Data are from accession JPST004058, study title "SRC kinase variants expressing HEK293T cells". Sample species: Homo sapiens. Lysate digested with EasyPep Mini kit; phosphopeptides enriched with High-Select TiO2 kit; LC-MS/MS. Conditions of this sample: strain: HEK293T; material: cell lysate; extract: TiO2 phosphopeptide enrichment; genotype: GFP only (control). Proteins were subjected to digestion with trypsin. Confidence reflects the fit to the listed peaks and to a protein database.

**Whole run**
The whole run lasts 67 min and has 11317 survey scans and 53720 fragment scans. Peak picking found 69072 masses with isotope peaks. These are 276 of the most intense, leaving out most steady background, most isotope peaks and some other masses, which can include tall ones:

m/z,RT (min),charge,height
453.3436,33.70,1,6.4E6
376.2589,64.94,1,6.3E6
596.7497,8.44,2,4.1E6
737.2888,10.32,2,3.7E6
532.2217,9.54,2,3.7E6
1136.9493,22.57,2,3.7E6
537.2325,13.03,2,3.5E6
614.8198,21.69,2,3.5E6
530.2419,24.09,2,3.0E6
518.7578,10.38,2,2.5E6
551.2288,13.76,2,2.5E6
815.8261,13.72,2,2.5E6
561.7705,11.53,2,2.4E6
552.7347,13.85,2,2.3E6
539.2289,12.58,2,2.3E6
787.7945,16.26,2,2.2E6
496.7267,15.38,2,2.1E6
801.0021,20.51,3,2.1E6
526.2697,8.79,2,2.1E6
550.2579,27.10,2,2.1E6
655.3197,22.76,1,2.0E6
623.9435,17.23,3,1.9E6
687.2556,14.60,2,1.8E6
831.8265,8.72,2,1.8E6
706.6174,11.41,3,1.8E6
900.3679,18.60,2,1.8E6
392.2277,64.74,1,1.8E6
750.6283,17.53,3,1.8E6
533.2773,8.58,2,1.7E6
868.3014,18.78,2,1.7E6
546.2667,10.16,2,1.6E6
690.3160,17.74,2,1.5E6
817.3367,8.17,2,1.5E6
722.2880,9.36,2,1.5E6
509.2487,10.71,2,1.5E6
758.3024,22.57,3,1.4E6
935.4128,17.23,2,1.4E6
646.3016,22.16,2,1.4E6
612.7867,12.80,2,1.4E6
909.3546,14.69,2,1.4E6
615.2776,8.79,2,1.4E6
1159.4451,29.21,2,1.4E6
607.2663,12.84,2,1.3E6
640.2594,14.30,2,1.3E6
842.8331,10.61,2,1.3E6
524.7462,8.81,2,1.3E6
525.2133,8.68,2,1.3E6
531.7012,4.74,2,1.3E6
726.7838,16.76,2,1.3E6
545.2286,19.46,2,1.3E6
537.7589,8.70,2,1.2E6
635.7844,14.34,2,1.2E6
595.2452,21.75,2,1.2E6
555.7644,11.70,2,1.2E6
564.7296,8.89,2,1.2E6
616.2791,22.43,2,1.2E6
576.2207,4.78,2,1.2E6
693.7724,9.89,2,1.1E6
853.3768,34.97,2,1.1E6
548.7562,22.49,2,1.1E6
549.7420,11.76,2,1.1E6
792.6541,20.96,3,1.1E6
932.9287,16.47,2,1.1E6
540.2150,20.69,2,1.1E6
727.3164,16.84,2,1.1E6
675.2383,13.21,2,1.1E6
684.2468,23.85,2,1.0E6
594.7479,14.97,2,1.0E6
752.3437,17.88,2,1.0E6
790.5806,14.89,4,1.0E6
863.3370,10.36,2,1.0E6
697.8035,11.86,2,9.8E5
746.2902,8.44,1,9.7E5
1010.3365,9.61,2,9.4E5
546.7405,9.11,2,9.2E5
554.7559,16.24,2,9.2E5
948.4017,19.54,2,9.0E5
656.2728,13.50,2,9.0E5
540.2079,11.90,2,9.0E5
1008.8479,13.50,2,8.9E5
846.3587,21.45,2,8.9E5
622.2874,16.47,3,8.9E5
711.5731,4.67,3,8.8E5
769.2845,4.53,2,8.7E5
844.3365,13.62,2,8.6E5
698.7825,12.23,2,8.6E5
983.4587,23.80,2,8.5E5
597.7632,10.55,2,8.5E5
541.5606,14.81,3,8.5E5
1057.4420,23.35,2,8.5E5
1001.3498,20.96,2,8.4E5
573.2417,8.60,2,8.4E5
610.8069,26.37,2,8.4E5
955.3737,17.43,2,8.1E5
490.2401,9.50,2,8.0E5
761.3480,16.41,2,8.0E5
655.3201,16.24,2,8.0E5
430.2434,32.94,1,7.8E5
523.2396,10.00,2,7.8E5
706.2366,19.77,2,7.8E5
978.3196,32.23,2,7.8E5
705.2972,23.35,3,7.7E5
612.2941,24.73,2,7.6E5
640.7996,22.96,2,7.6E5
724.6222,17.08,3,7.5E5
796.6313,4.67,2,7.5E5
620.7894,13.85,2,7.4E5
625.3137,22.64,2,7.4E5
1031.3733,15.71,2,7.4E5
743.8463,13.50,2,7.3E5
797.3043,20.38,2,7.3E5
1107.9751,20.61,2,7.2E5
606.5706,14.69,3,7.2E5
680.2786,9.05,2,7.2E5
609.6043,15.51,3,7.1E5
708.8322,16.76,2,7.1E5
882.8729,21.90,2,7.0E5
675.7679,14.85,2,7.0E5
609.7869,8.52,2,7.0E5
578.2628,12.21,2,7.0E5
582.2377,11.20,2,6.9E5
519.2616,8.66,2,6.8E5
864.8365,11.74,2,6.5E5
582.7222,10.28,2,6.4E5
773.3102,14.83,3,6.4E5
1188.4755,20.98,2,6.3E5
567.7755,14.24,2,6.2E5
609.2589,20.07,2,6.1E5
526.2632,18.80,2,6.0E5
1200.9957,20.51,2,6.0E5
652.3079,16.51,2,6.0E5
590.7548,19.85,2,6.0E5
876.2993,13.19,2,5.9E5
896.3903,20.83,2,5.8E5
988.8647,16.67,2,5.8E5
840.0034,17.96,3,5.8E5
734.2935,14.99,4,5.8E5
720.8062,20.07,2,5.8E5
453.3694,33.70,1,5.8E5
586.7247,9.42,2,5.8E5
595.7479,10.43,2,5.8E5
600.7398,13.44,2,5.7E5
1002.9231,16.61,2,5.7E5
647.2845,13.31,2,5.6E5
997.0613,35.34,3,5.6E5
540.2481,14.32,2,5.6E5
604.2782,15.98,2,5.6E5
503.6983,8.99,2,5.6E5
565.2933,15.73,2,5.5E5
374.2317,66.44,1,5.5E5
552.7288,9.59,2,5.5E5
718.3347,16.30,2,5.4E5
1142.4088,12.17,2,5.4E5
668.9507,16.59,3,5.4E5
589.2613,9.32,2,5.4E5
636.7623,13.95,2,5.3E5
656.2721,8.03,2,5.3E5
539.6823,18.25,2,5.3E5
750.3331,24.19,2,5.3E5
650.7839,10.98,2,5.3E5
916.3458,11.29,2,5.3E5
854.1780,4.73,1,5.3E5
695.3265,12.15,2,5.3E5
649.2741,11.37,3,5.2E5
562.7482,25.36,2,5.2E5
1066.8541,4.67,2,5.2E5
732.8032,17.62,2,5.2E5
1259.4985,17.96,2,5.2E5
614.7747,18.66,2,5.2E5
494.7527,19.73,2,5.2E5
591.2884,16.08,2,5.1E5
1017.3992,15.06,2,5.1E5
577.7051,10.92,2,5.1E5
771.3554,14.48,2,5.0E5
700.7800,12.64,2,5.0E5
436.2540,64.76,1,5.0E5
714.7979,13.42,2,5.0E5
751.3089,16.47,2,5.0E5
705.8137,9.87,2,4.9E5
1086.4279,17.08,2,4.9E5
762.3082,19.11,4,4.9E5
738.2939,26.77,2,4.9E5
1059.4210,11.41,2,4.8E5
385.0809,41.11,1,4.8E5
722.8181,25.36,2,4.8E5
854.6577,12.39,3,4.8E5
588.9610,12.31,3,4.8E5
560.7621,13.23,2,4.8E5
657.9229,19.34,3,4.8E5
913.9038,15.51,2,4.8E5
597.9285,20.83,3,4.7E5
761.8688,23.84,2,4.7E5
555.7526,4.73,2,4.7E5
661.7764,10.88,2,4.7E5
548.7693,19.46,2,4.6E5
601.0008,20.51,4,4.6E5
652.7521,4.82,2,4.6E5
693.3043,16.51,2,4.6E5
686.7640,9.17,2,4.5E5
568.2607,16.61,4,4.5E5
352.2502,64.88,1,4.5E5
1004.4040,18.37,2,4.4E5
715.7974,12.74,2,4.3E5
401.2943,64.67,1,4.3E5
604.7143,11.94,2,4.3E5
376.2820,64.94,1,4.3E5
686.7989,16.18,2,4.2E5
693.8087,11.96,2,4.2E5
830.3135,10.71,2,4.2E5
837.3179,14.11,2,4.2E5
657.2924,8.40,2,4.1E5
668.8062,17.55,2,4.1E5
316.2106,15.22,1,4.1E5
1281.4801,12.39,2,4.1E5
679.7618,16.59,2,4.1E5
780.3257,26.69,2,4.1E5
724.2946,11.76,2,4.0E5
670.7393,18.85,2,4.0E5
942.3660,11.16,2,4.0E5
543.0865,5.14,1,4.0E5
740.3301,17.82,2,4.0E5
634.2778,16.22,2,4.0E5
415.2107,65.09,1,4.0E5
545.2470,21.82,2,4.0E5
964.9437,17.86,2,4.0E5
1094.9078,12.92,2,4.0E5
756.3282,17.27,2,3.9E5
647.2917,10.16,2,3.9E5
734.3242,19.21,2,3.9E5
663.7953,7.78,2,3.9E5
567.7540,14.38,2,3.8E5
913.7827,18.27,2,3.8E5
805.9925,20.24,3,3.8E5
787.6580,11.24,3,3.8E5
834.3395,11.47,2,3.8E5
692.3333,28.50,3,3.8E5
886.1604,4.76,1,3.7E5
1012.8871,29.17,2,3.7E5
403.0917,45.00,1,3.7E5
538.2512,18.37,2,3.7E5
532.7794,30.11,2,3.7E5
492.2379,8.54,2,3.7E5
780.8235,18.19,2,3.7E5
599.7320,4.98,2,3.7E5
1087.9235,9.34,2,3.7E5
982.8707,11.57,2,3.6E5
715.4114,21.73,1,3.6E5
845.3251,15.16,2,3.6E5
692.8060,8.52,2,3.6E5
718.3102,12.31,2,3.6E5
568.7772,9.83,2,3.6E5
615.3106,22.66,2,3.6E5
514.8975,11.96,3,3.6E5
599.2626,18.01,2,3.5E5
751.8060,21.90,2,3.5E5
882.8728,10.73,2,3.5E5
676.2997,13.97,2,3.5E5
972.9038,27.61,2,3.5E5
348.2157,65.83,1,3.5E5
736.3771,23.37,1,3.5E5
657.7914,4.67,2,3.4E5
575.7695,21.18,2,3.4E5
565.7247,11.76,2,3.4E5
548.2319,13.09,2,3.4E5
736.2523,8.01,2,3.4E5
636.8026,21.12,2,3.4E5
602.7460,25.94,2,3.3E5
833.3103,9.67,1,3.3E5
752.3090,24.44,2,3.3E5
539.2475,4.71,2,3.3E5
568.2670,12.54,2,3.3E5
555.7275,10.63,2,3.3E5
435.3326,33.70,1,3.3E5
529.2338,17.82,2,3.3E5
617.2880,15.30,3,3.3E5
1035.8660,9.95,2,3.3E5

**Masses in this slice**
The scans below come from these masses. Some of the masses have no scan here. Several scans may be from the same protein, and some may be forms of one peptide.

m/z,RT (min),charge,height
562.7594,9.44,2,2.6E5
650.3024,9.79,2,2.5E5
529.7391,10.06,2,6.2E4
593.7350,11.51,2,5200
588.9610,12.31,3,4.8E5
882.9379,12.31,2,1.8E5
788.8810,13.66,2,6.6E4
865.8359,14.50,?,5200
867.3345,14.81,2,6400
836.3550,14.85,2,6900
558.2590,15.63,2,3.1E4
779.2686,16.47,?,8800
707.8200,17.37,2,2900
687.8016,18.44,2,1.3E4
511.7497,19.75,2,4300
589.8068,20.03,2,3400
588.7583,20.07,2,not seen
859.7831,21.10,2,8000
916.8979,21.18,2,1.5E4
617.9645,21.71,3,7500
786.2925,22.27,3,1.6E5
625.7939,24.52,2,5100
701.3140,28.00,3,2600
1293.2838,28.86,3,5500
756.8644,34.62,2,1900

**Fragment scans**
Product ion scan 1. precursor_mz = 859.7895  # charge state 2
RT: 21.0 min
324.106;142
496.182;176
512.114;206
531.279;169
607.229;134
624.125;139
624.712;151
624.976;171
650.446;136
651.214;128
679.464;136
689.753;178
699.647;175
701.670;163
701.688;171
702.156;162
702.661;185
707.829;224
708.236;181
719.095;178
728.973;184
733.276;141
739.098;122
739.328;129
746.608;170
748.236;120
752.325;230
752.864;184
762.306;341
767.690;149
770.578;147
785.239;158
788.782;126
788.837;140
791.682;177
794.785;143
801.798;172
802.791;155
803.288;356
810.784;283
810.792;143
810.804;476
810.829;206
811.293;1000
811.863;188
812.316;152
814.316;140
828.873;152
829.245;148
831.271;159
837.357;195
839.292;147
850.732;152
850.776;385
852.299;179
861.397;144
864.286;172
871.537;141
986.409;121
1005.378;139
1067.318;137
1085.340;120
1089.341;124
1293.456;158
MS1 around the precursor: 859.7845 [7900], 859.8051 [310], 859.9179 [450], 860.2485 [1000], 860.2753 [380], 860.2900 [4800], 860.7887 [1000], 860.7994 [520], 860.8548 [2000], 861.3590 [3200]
Best candidate: NFDEES[Phospho]NAS[Phospho]MSTAR
P(correct): 20%
Lower-ranked matches: NFDEES[Phospho]NASMS[Phospho]TAR [15%]; NFDEESNAS[Phospho]MS[Phospho]TAR [10%]; NFDEES[Phospho]NASMST[Phospho]AR [5%]
Source protein: Chromodomain-helicase-DNA-binding protein 7 (CHD7, Q9P2D1), if the peptide is right
Fragment matches (best match): 1067.318: y9-NH3; 810.804: p-H3PO4^2; 850.776: p-H2O^2

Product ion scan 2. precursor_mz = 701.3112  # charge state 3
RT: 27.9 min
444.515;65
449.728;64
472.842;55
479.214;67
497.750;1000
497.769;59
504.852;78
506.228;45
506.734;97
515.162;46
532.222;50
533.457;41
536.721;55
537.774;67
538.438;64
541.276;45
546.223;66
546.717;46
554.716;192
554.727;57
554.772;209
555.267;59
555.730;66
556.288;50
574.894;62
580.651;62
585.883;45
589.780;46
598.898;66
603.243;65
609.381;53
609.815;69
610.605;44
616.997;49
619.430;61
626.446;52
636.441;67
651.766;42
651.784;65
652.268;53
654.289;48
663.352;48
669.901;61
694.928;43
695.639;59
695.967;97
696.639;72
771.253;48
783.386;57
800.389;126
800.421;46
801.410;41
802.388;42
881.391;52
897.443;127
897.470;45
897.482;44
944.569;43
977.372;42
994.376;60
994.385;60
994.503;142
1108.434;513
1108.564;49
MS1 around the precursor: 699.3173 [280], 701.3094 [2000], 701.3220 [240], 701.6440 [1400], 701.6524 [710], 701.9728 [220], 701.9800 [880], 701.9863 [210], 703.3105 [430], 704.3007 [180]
Best candidate: SREDS[Phospho]PELNPPPGIEDNR
P(correct): 65%
Lower-ranked matches: S[Phospho]REDSPELNPPPGIEDNR [25%]
Source protein: Histone-lysine N-methyltransferase 2A (KMT2A, Q03164)
Fragment matches (best match): 800.389: y7; 897.443: y8; 994.503: y9; 497.750: y9^2; 554.772: y10^2; 994.385: b8; 1108.434: b9; 554.716: b9^2; 603.243: b10^2; 651.766: b11^2; 654.289: b6-H3PO4; 977.372: b8-NH3; 695.639: p-NH3^3; 652.268: b11^2 M+1; 695.967: p-NH3^3 M+1

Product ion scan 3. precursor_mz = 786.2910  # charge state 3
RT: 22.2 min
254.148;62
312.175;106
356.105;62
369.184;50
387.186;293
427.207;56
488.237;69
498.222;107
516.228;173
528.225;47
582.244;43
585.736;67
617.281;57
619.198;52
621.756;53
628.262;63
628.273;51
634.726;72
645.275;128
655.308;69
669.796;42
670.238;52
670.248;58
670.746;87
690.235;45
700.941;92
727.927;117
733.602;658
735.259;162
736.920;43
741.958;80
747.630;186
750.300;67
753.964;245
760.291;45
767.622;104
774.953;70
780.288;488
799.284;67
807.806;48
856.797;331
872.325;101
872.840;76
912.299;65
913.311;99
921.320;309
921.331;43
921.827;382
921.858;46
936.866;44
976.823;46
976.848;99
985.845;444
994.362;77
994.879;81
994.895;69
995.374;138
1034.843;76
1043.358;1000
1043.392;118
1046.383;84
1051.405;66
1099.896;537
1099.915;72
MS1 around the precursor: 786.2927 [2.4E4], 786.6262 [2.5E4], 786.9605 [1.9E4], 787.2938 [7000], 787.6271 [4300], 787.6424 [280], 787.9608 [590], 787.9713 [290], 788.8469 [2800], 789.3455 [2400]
Best candidate: GTLDEEDEEADS[Phospho]DTDDIDHR
P(correct): 70%
Lower-ranked matches: GTLDEEDEEADSDT[Phospho]DDIDHR [25%]
Source protein: GPN-loop GTPase 1 (GPN1, Q9HCN4)
Fragment matches (best match): 312.175: y2; 427.207: y3; 655.308: y5; 634.726: y10^2; 670.248: y11^2; 799.284: y13^2; 856.797: y14^2; 921.320: y15^2; 985.845: y16^2; 1043.358: y17^2; 1099.896: y18^2; 733.602: y18^3; 387.186: b4; 516.228: b5; 645.275: b6; 760.291: b7; 528.225: y9-H3PO4^2; 585.736: y10-H3PO4^2; 750.300: y13-H3PO4^2; 807.806: y14-H3PO4^2; 872.325: y15-H3PO4^2; 912.299: y15-H2O^2; 936.866: y16-H3PO4^2; 976.848: y16-H2O^2; 994.362: y17-H3PO4^2; 1034.843: y17-NH3^2; 254.148: b3-H2O; 369.184: b4-H2O; 498.222: b5-H2O; 488.237: a5; 617.281: a6; 780.288: p-H2O^3; 670.746: y11^2 M+1; 921.827: y15^2 M+1

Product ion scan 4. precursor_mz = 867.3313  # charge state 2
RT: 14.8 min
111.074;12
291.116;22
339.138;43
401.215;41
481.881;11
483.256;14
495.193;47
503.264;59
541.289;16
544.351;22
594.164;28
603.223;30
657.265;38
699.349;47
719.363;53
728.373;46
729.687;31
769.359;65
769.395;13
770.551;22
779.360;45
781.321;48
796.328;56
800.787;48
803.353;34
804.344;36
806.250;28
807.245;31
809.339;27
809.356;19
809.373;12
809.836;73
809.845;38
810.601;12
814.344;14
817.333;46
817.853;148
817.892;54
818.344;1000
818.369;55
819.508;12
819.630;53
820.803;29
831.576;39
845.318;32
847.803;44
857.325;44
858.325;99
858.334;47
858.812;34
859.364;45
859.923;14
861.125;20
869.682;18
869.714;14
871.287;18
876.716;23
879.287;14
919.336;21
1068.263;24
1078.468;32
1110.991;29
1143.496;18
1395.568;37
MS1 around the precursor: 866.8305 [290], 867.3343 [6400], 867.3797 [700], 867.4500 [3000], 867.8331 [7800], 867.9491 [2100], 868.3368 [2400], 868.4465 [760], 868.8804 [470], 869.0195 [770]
Best candidate: HSNSS[Phospho]S[Phospho]GSLTNTPER
P(correct): 10%
Lower-ranked matches: HSNSS[Phospho]SGS[Phospho]LTNTPER [10%]; HSNS[Phospho]SS[Phospho]GSLTNTPER [10%]; HSNSSSGS[Phospho]LTNT[Phospho]PER [10%]
Source protein: Hippocampus abundant transcript-like protein 1 (MFSD14B, Q5SR56), if the peptide is right
Fragment matches (best match): 401.215: y3; 339.138: b3; 699.349: y6-H2O; 495.193: b5-H3PO4; 806.250: b8-H3PO4; 919.336: b9-H3PO4; 818.344: p-H3PO4^2; 858.325: p-H2O^2; 858.812: p-NH3^2

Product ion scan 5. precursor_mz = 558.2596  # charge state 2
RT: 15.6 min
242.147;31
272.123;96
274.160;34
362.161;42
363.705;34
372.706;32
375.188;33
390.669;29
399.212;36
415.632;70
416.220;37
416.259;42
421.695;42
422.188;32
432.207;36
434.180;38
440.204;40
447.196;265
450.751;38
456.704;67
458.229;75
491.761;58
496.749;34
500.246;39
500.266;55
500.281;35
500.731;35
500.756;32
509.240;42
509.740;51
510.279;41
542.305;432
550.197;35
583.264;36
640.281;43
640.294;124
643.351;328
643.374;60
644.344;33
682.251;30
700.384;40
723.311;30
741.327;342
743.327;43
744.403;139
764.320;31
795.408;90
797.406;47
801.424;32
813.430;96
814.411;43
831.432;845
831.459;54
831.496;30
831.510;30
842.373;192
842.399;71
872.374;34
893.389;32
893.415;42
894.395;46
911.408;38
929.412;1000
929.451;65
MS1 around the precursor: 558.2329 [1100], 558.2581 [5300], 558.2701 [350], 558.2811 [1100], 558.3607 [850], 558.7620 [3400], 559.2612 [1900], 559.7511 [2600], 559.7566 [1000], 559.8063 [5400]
Best candidate: SVSTTGS[Phospho]LQR
P(correct): 99%
Lower-ranked matches: none in contention
Source protein: CLIP-associating protein 1 (CLASP1, Q7Z460)
Fragment matches: 416.259: y3; 583.264: y4; 640.281: y5; 741.327: y6; 842.373: y7; 421.695: y7^2; 929.412: y8; 375.188: b4; 542.305: y5-H3PO4; 643.351: y6-H3PO4; 723.311: y6-H2O; 362.161: y6-H2O^2; 744.403: y7-H3PO4; 372.706: y7-H3PO4^2; 831.432: y8-H3PO4; 911.408: y8-H2O; 416.220: y8-H3PO4^2; 456.704: y8-NH3^2; 458.229: b5-H2O; 682.251: b7-H2O

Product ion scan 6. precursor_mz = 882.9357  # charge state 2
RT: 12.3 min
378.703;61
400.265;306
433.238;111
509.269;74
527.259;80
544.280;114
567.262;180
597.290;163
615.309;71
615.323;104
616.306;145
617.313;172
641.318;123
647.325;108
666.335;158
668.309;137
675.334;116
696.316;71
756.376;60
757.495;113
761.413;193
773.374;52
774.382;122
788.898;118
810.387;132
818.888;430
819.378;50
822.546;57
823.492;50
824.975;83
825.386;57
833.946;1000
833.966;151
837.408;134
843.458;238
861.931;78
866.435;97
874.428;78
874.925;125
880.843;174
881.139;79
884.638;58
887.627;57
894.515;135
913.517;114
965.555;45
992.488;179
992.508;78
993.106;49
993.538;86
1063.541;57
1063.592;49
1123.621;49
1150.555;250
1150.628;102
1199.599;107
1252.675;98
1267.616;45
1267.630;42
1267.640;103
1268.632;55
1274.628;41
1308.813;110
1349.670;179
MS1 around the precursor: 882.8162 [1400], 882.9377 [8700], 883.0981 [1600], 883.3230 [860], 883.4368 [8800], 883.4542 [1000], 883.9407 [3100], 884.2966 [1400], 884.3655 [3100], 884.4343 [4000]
Best candidate: TSQVGAASAPAKES[Phospho]PRK
P(correct): 99%
Lower-ranked matches: none in contention
Source protein: Treacle protein (TCOF1, Q13428)
Fragment matches: 400.265: y3; 567.262: y4; 696.316: y5; 992.488: y8; 1063.541: y9; 1150.555: y10; 1349.670: y13; 675.334: y13^2; 788.898: y15^2; 544.280: b6; 615.309: b7; 773.374: b9; 894.515: y8-H3PO4; 965.555: y9-H3PO4; 1123.621: y11-H3PO4; 1274.628: y12-H2O; 666.335: y13-H2O^2; 597.290: b7-H2O; 1267.630: b14-H3PO4; 833.946: p-H3PO4^2; 874.428: p-NH3^2; 874.925: p-NH3^2 M+1; 1268.632: b14-H3PO4 M+1

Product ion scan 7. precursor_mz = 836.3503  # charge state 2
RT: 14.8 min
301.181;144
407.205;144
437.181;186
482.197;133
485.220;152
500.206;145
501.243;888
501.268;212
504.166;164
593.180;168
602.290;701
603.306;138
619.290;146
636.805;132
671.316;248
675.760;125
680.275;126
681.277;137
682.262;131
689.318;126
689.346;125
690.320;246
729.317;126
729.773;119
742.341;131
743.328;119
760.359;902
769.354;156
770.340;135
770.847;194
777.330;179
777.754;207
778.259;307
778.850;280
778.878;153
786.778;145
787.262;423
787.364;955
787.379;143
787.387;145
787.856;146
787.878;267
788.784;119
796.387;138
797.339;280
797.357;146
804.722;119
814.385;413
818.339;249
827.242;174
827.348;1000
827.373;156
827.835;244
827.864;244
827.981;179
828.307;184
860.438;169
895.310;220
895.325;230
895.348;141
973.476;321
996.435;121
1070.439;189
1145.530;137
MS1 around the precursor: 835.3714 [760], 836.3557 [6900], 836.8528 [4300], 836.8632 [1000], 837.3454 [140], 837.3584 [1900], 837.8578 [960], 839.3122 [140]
Best candidate: QSSGS[Phospho]ATNVASTPDNR
P(correct): 40%
Lower-ranked matches: QSSGSAT[Phospho]NVASTPDNR [25%]; QSS[Phospho]GSATNVASTPDNR [10%]; QS[Phospho]SGSATNVASTPDNR [10%]
Source protein: CLIP-associating protein 1 (CLASP1, Q7Z460)
Fragment matches (best match): 501.243: y4; 602.290: y5; 689.318: y6; 760.359: y7; 973.476: y9; 671.316: y6-H2O; 743.328: y7-NH3; 500.206: b6-H3PO4; 895.325: b9-NH3; 787.364: p-H3PO4^2; 827.348: p-H2O^2; 827.835: p-NH3^2

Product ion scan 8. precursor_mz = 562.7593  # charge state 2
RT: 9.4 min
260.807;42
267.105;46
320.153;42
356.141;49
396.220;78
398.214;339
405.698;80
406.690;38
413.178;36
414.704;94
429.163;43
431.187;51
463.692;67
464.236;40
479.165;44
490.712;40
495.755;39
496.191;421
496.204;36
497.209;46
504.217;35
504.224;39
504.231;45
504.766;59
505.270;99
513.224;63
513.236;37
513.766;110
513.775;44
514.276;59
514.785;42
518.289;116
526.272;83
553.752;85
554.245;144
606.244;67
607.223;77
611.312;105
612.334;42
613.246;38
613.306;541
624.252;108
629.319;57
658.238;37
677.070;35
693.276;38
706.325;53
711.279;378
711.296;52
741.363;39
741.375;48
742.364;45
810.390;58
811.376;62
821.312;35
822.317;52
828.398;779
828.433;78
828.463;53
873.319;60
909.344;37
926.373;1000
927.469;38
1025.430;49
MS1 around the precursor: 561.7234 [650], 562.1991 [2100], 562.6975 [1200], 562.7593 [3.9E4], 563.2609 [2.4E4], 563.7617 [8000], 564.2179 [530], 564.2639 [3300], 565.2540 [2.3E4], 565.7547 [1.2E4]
Best candidate: VVSQSQPGS[Phospho]R
P(correct): 99%
Lower-ranked matches: none in contention
Source protein: a variant or close relative of CLIP-associating protein 1 (CLASP1, Q7Z460)
Fragment matches: 496.191: y4; 624.252: y5; 711.279: y6; 356.141: y6^2; 926.373: y8; 463.692: y8^2; 1025.430: y9; 513.224: y9^2; 629.319: b6; 398.214: y4-H3PO4; 479.165: y4-NH3; 526.272: y5-H3PO4; 606.244: y5-H2O; 607.223: y5-NH3; 613.306: y6-H3PO4; 693.276: y6-H2O; 741.363: y7-H3PO4; 822.317: y7-NH3; 828.398: y8-H3PO4; 909.344: y8-NH3; 414.704: y8-H3PO4^2; 927.469: y9-H3PO4; 464.236: y9-H3PO4^2; 504.217: y9-H2O^2; 396.220: b4-H2O; 611.312: b6-H2O; 513.766: p-H3PO4^2; 553.752: p-H2O^2; 554.245: p-NH3^2; 431.187: internal SQSQ

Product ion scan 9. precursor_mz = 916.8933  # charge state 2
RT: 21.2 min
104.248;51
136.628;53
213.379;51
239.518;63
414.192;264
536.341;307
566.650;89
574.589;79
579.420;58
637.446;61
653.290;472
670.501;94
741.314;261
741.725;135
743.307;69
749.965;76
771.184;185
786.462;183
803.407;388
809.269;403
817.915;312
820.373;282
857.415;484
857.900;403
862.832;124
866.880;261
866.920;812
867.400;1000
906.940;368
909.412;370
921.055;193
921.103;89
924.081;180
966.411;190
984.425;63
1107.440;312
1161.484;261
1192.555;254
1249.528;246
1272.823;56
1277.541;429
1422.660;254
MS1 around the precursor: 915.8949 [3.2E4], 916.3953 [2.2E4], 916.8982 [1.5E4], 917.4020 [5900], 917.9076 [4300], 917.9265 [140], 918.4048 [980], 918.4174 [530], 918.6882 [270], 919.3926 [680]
Best candidate: unassigned

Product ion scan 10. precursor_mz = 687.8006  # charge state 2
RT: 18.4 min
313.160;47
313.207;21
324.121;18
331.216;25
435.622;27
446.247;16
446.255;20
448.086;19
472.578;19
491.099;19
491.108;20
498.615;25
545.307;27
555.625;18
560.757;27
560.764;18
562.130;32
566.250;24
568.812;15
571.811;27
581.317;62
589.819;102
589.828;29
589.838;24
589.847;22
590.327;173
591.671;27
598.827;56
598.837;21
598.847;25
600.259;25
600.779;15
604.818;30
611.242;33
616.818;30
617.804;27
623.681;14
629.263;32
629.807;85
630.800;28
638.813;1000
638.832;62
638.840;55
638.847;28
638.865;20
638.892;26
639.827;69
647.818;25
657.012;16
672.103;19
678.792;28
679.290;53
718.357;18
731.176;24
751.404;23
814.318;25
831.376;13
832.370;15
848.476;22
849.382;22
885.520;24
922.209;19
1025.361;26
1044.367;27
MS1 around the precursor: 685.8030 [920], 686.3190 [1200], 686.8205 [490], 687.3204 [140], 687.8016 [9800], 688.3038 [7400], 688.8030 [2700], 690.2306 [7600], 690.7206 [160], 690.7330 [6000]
Best candidate: [Acetyl]-FSWLGT[Phospho]DDRR
P(correct): 75%
Lower-ranked matches: [Acetyl]-FS[Phospho]WLGTDDRR [5%]
Source protein: EH domain-containing protein 3 (EHD3, Q9NZN3)
Fragment matches (best match): 331.216: y2; 446.247: y3; 814.318: b6; 1044.367: b8; 313.207: y2-H2O; 831.376: b7-H3PO4; 638.813: p-H3PO4^2; 678.792: p-H2O^2; 679.290: p-NH3^2

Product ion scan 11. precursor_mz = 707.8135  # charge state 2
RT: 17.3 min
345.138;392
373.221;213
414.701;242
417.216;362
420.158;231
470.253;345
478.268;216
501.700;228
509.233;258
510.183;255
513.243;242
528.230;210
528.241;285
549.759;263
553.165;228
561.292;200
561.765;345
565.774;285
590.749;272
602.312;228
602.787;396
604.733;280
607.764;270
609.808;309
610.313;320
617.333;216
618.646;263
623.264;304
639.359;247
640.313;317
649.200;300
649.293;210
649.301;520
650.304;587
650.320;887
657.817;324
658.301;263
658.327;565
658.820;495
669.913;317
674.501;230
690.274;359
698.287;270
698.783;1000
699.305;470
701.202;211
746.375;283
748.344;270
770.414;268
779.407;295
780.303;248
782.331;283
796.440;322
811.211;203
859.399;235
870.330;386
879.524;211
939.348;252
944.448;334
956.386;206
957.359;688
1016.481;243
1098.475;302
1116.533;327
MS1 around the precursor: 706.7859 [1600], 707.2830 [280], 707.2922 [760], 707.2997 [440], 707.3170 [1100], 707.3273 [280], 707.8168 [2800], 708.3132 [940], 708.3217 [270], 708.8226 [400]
Best candidate: LSTAS[Phospho]EETVQNR
P(correct): 85%
Lower-ranked matches: none in contention
Source protein: WD repeat-containing protein 62 (WDR62, O43379)
Fragment matches: 417.216: y3; 617.333: y5; 746.375: y6; 607.764: y10^2; 944.448: y8-H3PO4; 1116.533: y10-H3PO4; 658.820: p-H3PO4^2; 699.305: p-NH3^2

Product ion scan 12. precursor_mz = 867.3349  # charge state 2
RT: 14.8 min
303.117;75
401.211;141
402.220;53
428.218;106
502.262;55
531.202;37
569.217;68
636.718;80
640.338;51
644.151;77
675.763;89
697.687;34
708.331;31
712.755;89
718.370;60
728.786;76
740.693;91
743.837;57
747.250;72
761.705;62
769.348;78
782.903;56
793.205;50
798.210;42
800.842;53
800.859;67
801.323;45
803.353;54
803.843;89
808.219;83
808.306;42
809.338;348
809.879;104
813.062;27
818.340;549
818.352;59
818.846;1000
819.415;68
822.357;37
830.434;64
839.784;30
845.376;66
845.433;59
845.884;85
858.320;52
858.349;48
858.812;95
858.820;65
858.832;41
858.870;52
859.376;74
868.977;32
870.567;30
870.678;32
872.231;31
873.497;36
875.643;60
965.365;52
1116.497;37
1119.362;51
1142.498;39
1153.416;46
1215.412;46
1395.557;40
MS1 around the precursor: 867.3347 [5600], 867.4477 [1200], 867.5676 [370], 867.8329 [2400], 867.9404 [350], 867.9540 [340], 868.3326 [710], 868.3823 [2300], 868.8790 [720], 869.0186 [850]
Best candidate: HS[Phospho]NSSSGS[Phospho]LTNTPER
P(correct): 10%
Lower-ranked matches: HSNS[Phospho]SSGS[Phospho]LTNTPER [10%]; HSNSS[Phospho]SGS[Phospho]LTNTPER [5%]; HS[Phospho]NSSS[Phospho]GSLTNTPER [5%]
Source protein: Hippocampus abundant transcript-like protein 1 (MFSD14B, Q5SR56), if the peptide is right
Fragment matches (best match): 401.211: y3; 502.262: y4; 830.434: y7; 818.340: p-H3PO4^2; 858.320: p-H2O^2; 858.820: p-NH3^2; 818.846: p-H3PO4^2 M+1

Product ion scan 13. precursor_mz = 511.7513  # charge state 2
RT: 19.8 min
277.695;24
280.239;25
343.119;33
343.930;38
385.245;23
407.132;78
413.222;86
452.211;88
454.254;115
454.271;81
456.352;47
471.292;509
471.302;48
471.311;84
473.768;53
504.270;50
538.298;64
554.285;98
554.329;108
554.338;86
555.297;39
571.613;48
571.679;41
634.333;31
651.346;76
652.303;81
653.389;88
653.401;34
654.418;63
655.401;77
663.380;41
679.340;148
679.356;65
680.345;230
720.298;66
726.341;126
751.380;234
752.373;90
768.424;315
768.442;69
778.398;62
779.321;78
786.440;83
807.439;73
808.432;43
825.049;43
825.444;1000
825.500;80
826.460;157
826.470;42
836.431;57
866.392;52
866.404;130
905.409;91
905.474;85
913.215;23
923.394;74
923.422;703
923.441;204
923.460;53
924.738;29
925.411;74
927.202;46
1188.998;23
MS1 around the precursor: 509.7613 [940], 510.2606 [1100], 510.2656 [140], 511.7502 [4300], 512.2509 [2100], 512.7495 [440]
Best candidate: VGDVT[Phospho]PQVK
P(correct): 99%
Lower-ranked matches: none in contention
Source protein: Treacle protein (TCOF1, Q13428)
Fragment matches: 471.292: y4; 652.303: y5; 751.380: y6; 866.404: y7; 923.422: y8; 454.271: y4-NH3; 554.329: y5-H3PO4; 653.401: y6-H3PO4; 768.424: y7-H3PO4; 825.444: y8-H3PO4; 905.409: y8-H2O; 413.222: y8-H3PO4^2; 679.340: b7-H3PO4; 778.398: b8-H3PO4; 407.132: internal T[Phospho]PQ

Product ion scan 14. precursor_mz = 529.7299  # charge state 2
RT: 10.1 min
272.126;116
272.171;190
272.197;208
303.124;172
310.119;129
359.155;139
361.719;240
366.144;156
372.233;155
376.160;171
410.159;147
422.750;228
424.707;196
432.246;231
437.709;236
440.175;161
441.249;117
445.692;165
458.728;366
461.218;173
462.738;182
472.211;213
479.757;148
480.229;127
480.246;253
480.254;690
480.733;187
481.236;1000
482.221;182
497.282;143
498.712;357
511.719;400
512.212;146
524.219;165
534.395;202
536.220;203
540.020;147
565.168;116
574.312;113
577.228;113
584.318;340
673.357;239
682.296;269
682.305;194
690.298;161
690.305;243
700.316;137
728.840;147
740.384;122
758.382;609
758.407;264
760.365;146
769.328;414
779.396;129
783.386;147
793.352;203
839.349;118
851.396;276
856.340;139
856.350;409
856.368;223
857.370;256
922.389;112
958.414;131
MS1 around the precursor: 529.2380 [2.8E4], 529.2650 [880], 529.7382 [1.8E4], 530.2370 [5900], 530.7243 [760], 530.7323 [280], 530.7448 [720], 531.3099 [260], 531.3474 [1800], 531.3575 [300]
Best candidate: TTSSSGVS[Phospho]PR
P(correct): 98%
Lower-ranked matches: none in contention
Source protein: Isoform 2 of DDB1- and CUL4-associated factor 10 (DCAF10, Q5QP82-2)
Fragment matches: 272.171: y2; 682.296: y6; 769.328: y7; 856.350: y8; 497.282: y5-H3PO4; 584.318: y6-H3PO4; 376.160: y7-H2O^2; 758.382: y8-H3PO4; 272.126: b3-H2O; 359.155: b4-H2O; 480.733: p-H3PO4^2

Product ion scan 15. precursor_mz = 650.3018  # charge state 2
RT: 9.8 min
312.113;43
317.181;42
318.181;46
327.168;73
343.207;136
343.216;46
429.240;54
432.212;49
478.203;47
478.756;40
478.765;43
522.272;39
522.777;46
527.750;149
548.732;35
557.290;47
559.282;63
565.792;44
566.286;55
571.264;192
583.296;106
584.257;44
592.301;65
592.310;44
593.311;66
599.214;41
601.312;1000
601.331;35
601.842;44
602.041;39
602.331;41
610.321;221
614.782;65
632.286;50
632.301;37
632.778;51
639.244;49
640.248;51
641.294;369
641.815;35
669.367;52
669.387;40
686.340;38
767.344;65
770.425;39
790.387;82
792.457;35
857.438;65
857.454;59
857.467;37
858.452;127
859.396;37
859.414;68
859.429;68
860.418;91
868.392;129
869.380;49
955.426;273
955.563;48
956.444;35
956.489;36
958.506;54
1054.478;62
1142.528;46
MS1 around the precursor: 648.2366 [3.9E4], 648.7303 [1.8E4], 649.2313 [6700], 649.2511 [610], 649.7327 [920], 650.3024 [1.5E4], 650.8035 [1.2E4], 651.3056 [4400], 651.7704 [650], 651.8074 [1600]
Best candidate: ASSVSTKES[Phospho]PAR
P(correct): 99%
Lower-ranked matches: none in contention
Source protein: Treacle protein (TCOF1, Q13428)
Fragment matches: 343.207: y3; 639.244: y5; 767.344: y6; 868.392: y7; 955.426: y8; 1054.478: y9; 527.750: y9^2; 571.264: y10^2; 614.782: y11^2; 432.212: b5; 790.387: b8; 669.367: y6-H3PO4; 770.425: y7-H3PO4; 857.454: y8-H3PO4; 478.765: y9-H3PO4^2; 522.272: y10-H3PO4^2; 565.792: y11-H3PO4^2; 327.168: b4-H2O; 859.414: b9-H3PO4; 601.312: p-H3PO4^2; 641.294: p-H2O^2; 317.181: internal STK; 522.777: y10-H3PO4^2 M+1

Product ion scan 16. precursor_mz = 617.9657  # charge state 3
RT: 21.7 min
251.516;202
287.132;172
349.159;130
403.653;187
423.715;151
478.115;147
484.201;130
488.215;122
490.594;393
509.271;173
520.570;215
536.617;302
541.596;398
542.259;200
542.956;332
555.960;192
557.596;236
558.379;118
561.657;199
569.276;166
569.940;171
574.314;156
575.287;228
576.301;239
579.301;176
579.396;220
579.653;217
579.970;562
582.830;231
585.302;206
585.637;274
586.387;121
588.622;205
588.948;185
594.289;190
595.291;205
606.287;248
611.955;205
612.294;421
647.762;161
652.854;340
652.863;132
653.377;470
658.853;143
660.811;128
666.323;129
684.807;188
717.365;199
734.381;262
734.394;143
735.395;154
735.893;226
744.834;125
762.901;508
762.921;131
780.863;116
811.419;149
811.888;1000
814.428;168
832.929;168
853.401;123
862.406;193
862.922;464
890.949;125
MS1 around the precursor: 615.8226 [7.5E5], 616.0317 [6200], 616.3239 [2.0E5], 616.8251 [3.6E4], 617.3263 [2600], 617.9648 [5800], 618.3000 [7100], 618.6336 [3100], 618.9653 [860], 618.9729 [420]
Best candidate: AGTGYAS[Phospho]PDRTHVLAAGK
P(correct): 90%
Lower-ranked matches: none in contention
Source protein: WD repeat-containing protein 62 (WDR62, O43379)
Fragment matches: 582.830: y11^2; 666.323: y12^2; 811.888: y15^2; 541.596: y15^3; 862.406: y16^2; 287.132: b4; 647.762: b12^2; 853.401: b17^2; 574.314: y11-NH3^2; 652.854: y13-H3PO4^2; 734.394: y14-H3PO4^2; 762.901: y15-H3PO4^2; 744.834: b14-H2O^2; 585.302: p-H3PO4^3; 611.955: p-H2O^3; 612.294: p-NH3^3; 585.637: p-H3PO4^3 M+1

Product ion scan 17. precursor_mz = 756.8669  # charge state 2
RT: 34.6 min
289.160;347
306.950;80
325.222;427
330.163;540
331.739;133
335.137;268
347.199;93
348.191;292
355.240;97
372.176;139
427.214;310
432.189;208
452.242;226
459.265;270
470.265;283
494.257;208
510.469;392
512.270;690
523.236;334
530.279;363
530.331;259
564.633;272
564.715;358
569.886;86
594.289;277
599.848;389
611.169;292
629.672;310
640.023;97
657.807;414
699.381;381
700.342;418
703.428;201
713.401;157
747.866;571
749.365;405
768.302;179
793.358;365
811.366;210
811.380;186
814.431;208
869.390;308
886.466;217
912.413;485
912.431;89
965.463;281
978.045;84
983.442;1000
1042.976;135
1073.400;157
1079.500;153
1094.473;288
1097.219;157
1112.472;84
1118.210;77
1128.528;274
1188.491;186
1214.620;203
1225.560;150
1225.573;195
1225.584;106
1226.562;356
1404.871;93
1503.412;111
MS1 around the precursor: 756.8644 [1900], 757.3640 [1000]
Best candidate: SLSLEATS[Phospho]PLSAEK
P(correct): 85%
Lower-ranked matches: SLSLEATSPLS[Phospho]AEK [10%]
Source protein: Partner and localizer of BRCA2 (PALB2, Q86YC2)
Fragment matches (best match): 347.199: y3; 811.366: y7; 912.413: y8; 983.442: y9; 1112.472: y10; 1225.573: y11; 530.279: b5; 1079.500: b10; 330.163: y3-NH3; 793.358: y7-H2O; 814.431: y8-H3PO4; 1094.473: y10-H2O; 1214.620: y12-H3PO4; 512.270: b5-H2O; 747.866: p-H2O^2

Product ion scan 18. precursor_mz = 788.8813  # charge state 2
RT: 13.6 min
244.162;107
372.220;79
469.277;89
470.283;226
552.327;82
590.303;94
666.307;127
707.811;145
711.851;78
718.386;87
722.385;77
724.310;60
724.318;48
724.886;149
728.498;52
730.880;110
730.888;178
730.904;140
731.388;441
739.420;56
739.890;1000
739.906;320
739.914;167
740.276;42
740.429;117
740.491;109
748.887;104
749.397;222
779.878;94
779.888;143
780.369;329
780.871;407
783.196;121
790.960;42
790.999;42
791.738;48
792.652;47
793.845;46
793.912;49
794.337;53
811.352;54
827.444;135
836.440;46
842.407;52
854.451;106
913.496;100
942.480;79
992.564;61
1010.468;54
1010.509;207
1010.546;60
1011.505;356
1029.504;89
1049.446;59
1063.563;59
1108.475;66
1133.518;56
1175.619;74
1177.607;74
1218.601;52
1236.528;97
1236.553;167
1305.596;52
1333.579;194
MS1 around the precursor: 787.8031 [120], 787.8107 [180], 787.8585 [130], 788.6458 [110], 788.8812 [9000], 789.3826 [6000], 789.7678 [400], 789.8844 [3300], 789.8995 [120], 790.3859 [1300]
Best candidate: RALPNNTSSS[Phospho]PQPK
P(correct): 50%
Lower-ranked matches: RALPNNTSS[Phospho]SPQPK [30%]
Source protein: Cellular tumor antigen p53 (TP53, P04637), if the peptide is right
Fragment matches (best match): 244.162: y2; 372.220: y3; 469.277: y4; 1236.528: y11; 552.327: b5; 854.451: b8; 1108.475: b10; 1333.579: b12; 666.307: y12-H2O^2; 749.397: b7-H2O; 836.440: b8-H2O; 1010.509: b10-H3PO4; 1305.596: a12; 739.890: p-H3PO4^2; 779.878: p-H2O^2; 780.369: p-NH3^2; 780.871: p-NH3^2 M+1

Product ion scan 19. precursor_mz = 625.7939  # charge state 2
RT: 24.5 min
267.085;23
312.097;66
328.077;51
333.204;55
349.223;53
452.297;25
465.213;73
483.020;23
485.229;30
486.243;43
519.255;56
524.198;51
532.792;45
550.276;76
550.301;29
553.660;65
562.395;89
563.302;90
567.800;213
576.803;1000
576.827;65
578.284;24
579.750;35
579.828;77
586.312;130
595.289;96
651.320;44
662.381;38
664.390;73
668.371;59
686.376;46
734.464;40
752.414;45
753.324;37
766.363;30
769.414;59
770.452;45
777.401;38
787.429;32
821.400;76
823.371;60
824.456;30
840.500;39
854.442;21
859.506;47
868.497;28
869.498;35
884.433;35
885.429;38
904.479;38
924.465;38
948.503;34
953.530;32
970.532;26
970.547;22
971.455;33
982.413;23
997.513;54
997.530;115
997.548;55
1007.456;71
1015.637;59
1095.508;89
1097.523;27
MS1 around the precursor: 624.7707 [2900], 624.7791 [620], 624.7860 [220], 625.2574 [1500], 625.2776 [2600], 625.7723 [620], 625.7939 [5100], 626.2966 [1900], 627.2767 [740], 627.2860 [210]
Best candidate: LRLS[Phospho]TDTVEH
P(correct): 90%
Lower-ranked matches: none in contention
Source protein: Caspase-2 (CASP2, P42575)
Fragment matches: 485.229: y4; 550.276: b4; 651.320: b5; 766.363: b6; 1095.508: b9; 452.297: b4-H3PO4; 668.371: b6-H3PO4; 769.414: b7-H3PO4; 868.497: b8-H3PO4; 997.530: b9-H3PO4; 576.803: p-H3PO4^2

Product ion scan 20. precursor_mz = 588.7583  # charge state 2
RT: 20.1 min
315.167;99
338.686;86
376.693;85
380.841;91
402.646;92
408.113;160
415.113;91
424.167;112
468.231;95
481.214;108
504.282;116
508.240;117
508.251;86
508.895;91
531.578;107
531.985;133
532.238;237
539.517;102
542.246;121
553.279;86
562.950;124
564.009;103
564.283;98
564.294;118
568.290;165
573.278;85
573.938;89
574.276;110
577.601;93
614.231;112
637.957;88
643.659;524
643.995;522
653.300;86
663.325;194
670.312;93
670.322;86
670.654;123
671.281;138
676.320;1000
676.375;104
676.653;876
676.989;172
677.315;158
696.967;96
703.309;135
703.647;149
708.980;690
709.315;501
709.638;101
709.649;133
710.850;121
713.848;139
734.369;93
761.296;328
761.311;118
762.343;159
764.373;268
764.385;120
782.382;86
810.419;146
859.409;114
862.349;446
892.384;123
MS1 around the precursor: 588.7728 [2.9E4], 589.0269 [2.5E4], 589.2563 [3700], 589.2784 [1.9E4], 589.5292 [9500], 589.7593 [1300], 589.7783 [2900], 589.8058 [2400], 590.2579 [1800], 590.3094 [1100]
Best candidate: SGAVTFSS[Phospho]QGR
P(correct): 50%
Lower-ranked matches: SGAVTFS[Phospho]SQGR [35%]
Source protein: WD repeat and HMG-box DNA-binding protein 1 (WDHD1, O75717)
Fragment matches (best match): 614.231: y5; 761.296: y6; 862.349: y7; 481.214: y8^2; 315.167: b4; 663.325: y6-H3PO4; 764.373: y7-H3PO4

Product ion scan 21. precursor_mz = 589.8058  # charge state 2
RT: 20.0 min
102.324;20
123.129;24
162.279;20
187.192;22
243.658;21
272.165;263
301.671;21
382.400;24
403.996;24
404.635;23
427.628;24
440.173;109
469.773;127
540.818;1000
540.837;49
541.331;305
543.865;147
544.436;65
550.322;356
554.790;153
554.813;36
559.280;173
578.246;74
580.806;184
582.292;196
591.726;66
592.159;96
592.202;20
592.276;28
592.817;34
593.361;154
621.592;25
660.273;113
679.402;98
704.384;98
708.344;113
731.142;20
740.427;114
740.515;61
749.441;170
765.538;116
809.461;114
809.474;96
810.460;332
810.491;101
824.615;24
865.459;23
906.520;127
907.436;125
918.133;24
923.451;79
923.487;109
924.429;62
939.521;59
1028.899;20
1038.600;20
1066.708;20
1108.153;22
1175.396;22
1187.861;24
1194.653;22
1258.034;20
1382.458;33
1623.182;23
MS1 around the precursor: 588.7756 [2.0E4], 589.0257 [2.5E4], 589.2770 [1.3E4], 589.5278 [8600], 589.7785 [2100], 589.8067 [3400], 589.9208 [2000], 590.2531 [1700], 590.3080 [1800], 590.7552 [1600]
Best candidate: AAISQLRS[Phospho]PR
P(correct): 75%
Lower-ranked matches: none in contention
Fragment matches: 708.344: y5; 923.451: y7; 740.427: b7; 907.436: b8; 578.246: y4-NH3; 469.773: y8-H3PO4^2; 809.461: b8-H3PO4; 906.520: b9-H3PO4; 540.818: p-H3PO4^2; 580.806: p-H2O^2

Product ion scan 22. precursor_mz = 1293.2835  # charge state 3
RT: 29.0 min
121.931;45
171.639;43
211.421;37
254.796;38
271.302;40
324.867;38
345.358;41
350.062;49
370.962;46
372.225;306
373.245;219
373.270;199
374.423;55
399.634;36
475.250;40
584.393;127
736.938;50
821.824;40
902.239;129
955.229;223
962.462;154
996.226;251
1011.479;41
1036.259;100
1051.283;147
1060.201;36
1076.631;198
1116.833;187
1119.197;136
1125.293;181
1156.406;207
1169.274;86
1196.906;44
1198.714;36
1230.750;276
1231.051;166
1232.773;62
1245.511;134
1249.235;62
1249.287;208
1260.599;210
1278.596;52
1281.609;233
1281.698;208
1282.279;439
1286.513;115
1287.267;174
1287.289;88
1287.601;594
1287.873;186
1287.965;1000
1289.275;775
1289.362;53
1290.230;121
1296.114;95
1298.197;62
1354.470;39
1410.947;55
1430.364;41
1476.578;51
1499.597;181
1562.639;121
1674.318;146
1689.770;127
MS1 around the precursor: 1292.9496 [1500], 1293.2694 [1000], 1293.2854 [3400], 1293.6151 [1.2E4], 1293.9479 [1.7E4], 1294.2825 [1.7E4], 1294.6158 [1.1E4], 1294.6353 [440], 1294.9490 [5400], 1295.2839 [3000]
Best candidate: unidentified

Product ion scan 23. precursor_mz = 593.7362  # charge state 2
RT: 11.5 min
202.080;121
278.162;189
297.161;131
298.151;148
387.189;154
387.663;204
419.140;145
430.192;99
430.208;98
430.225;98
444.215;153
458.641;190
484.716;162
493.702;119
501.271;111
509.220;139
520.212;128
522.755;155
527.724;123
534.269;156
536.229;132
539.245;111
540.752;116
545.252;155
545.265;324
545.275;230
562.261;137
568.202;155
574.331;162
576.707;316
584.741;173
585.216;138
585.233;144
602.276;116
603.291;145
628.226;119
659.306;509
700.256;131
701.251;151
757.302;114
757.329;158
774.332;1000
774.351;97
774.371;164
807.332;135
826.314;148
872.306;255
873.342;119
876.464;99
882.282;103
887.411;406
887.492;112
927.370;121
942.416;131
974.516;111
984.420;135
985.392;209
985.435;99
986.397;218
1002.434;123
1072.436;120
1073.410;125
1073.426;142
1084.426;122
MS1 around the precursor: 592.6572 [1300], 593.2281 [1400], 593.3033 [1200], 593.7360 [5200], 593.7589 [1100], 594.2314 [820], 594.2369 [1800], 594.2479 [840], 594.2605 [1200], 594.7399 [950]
Best candidate: NSLDGS[Phospho]QEEK
P(correct): 99%
Lower-ranked matches: none in contention
Source protein: Chromodomain-helicase-DNA-binding protein 7 (CHD7, Q9P2D1)
Fragment matches: 700.256: y5; 872.306: y7; 985.392: y8; 1072.436: y9; 202.080: b2; 430.192: b4; 387.189: y3-H2O; 602.276: y5-H3PO4; 659.306: y6-H3PO4; 774.332: y7-H3PO4; 387.663: y7-H3PO4^2; 887.411: y8-H3PO4; 444.215: y8-H3PO4^2; 297.161: b3-H2O; 584.741: p-H2O^2; 585.216: p-NH3^2; 986.397: y8 M+1

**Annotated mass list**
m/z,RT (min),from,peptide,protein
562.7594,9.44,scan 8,VVSQSQPGS[Phospho]R,a variant or close relative of CLASP1
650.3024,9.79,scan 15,ASSVSTKES[Phospho]PAR,TCOF1
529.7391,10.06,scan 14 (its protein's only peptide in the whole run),TTSSSGVS[Phospho]PR,DCAF10 (rests on one peptide)
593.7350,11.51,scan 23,NSLDGS[Phospho]QEEK,CHD7
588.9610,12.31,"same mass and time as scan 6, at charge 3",TSQVGAASAPAKES[Phospho]PRK,TCOF1
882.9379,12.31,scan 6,TSQVGAASAPAKES[Phospho]PRK,TCOF1
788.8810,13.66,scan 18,RALPNNTSSS[Phospho]PQPK (uncertain),"TP53, if the peptide is right"
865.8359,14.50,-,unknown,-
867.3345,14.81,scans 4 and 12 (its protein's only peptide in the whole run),HSNSS[Phospho]S[Phospho]GSLTNTPER (only a guess),"MFSD14B, if the peptide is right (rests on one peptide)"
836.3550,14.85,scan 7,QSSGS[Phospho]ATNVASTPDNR (site uncertain),CLASP1
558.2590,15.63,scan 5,SVSTTGS[Phospho]LQR,CLASP1
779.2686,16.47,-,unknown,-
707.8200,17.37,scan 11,LSTAS[Phospho]EETVQNR,WDR62
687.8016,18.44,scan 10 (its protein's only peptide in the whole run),[Acetyl]-FSWLGT[Phospho]DDRR (site uncertain),EHD3 (rests on one peptide)
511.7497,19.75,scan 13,VGDVT[Phospho]PQVK,TCOF1
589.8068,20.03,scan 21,AAISQLRS[Phospho]PR (uncertain),-
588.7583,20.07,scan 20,SGAVTFSS[Phospho]QGR (site uncertain),WDHD1
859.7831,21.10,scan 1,NFDEES[Phospho]NAS[Phospho]MSTAR (only a guess),"CHD7, if the peptide is right"
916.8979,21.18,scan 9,unknown,-
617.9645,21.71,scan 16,AGTGYAS[Phospho]PDRTHVLAAGK,WDR62
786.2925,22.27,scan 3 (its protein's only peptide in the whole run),GTLDEEDEEADS[Phospho]DTDDIDHR (site uncertain),GPN1 (rests on one peptide)
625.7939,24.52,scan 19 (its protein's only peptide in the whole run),LRLS[Phospho]TDTVEH,CASP2 (rests on one peptide)
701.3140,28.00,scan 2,SREDS[Phospho]PELNPPPGIEDNR (site uncertain),KMT2A
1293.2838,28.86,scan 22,unknown,-
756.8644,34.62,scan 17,SLSLEATS[Phospho]PLSAEK (site uncertain),PALB2

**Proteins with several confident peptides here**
- Scans 5, 7 and 8: 3 peptides of CLIP-associating protein 1 (CLASP1, Q7Z460) or of its close relatives.
- Scans 6, 13 and 15: 3 peptides of Treacle protein (TCOF1, Q13428). These scans cover residues 225-236, 245-253 and 368-384 of its 1488 residues.
- Scans 11 and 16: 2 peptides of WD repeat-containing protein 62 (WDR62, O43379). These scans cover residues 48-59 and 1138-1155 of its 1518 residues.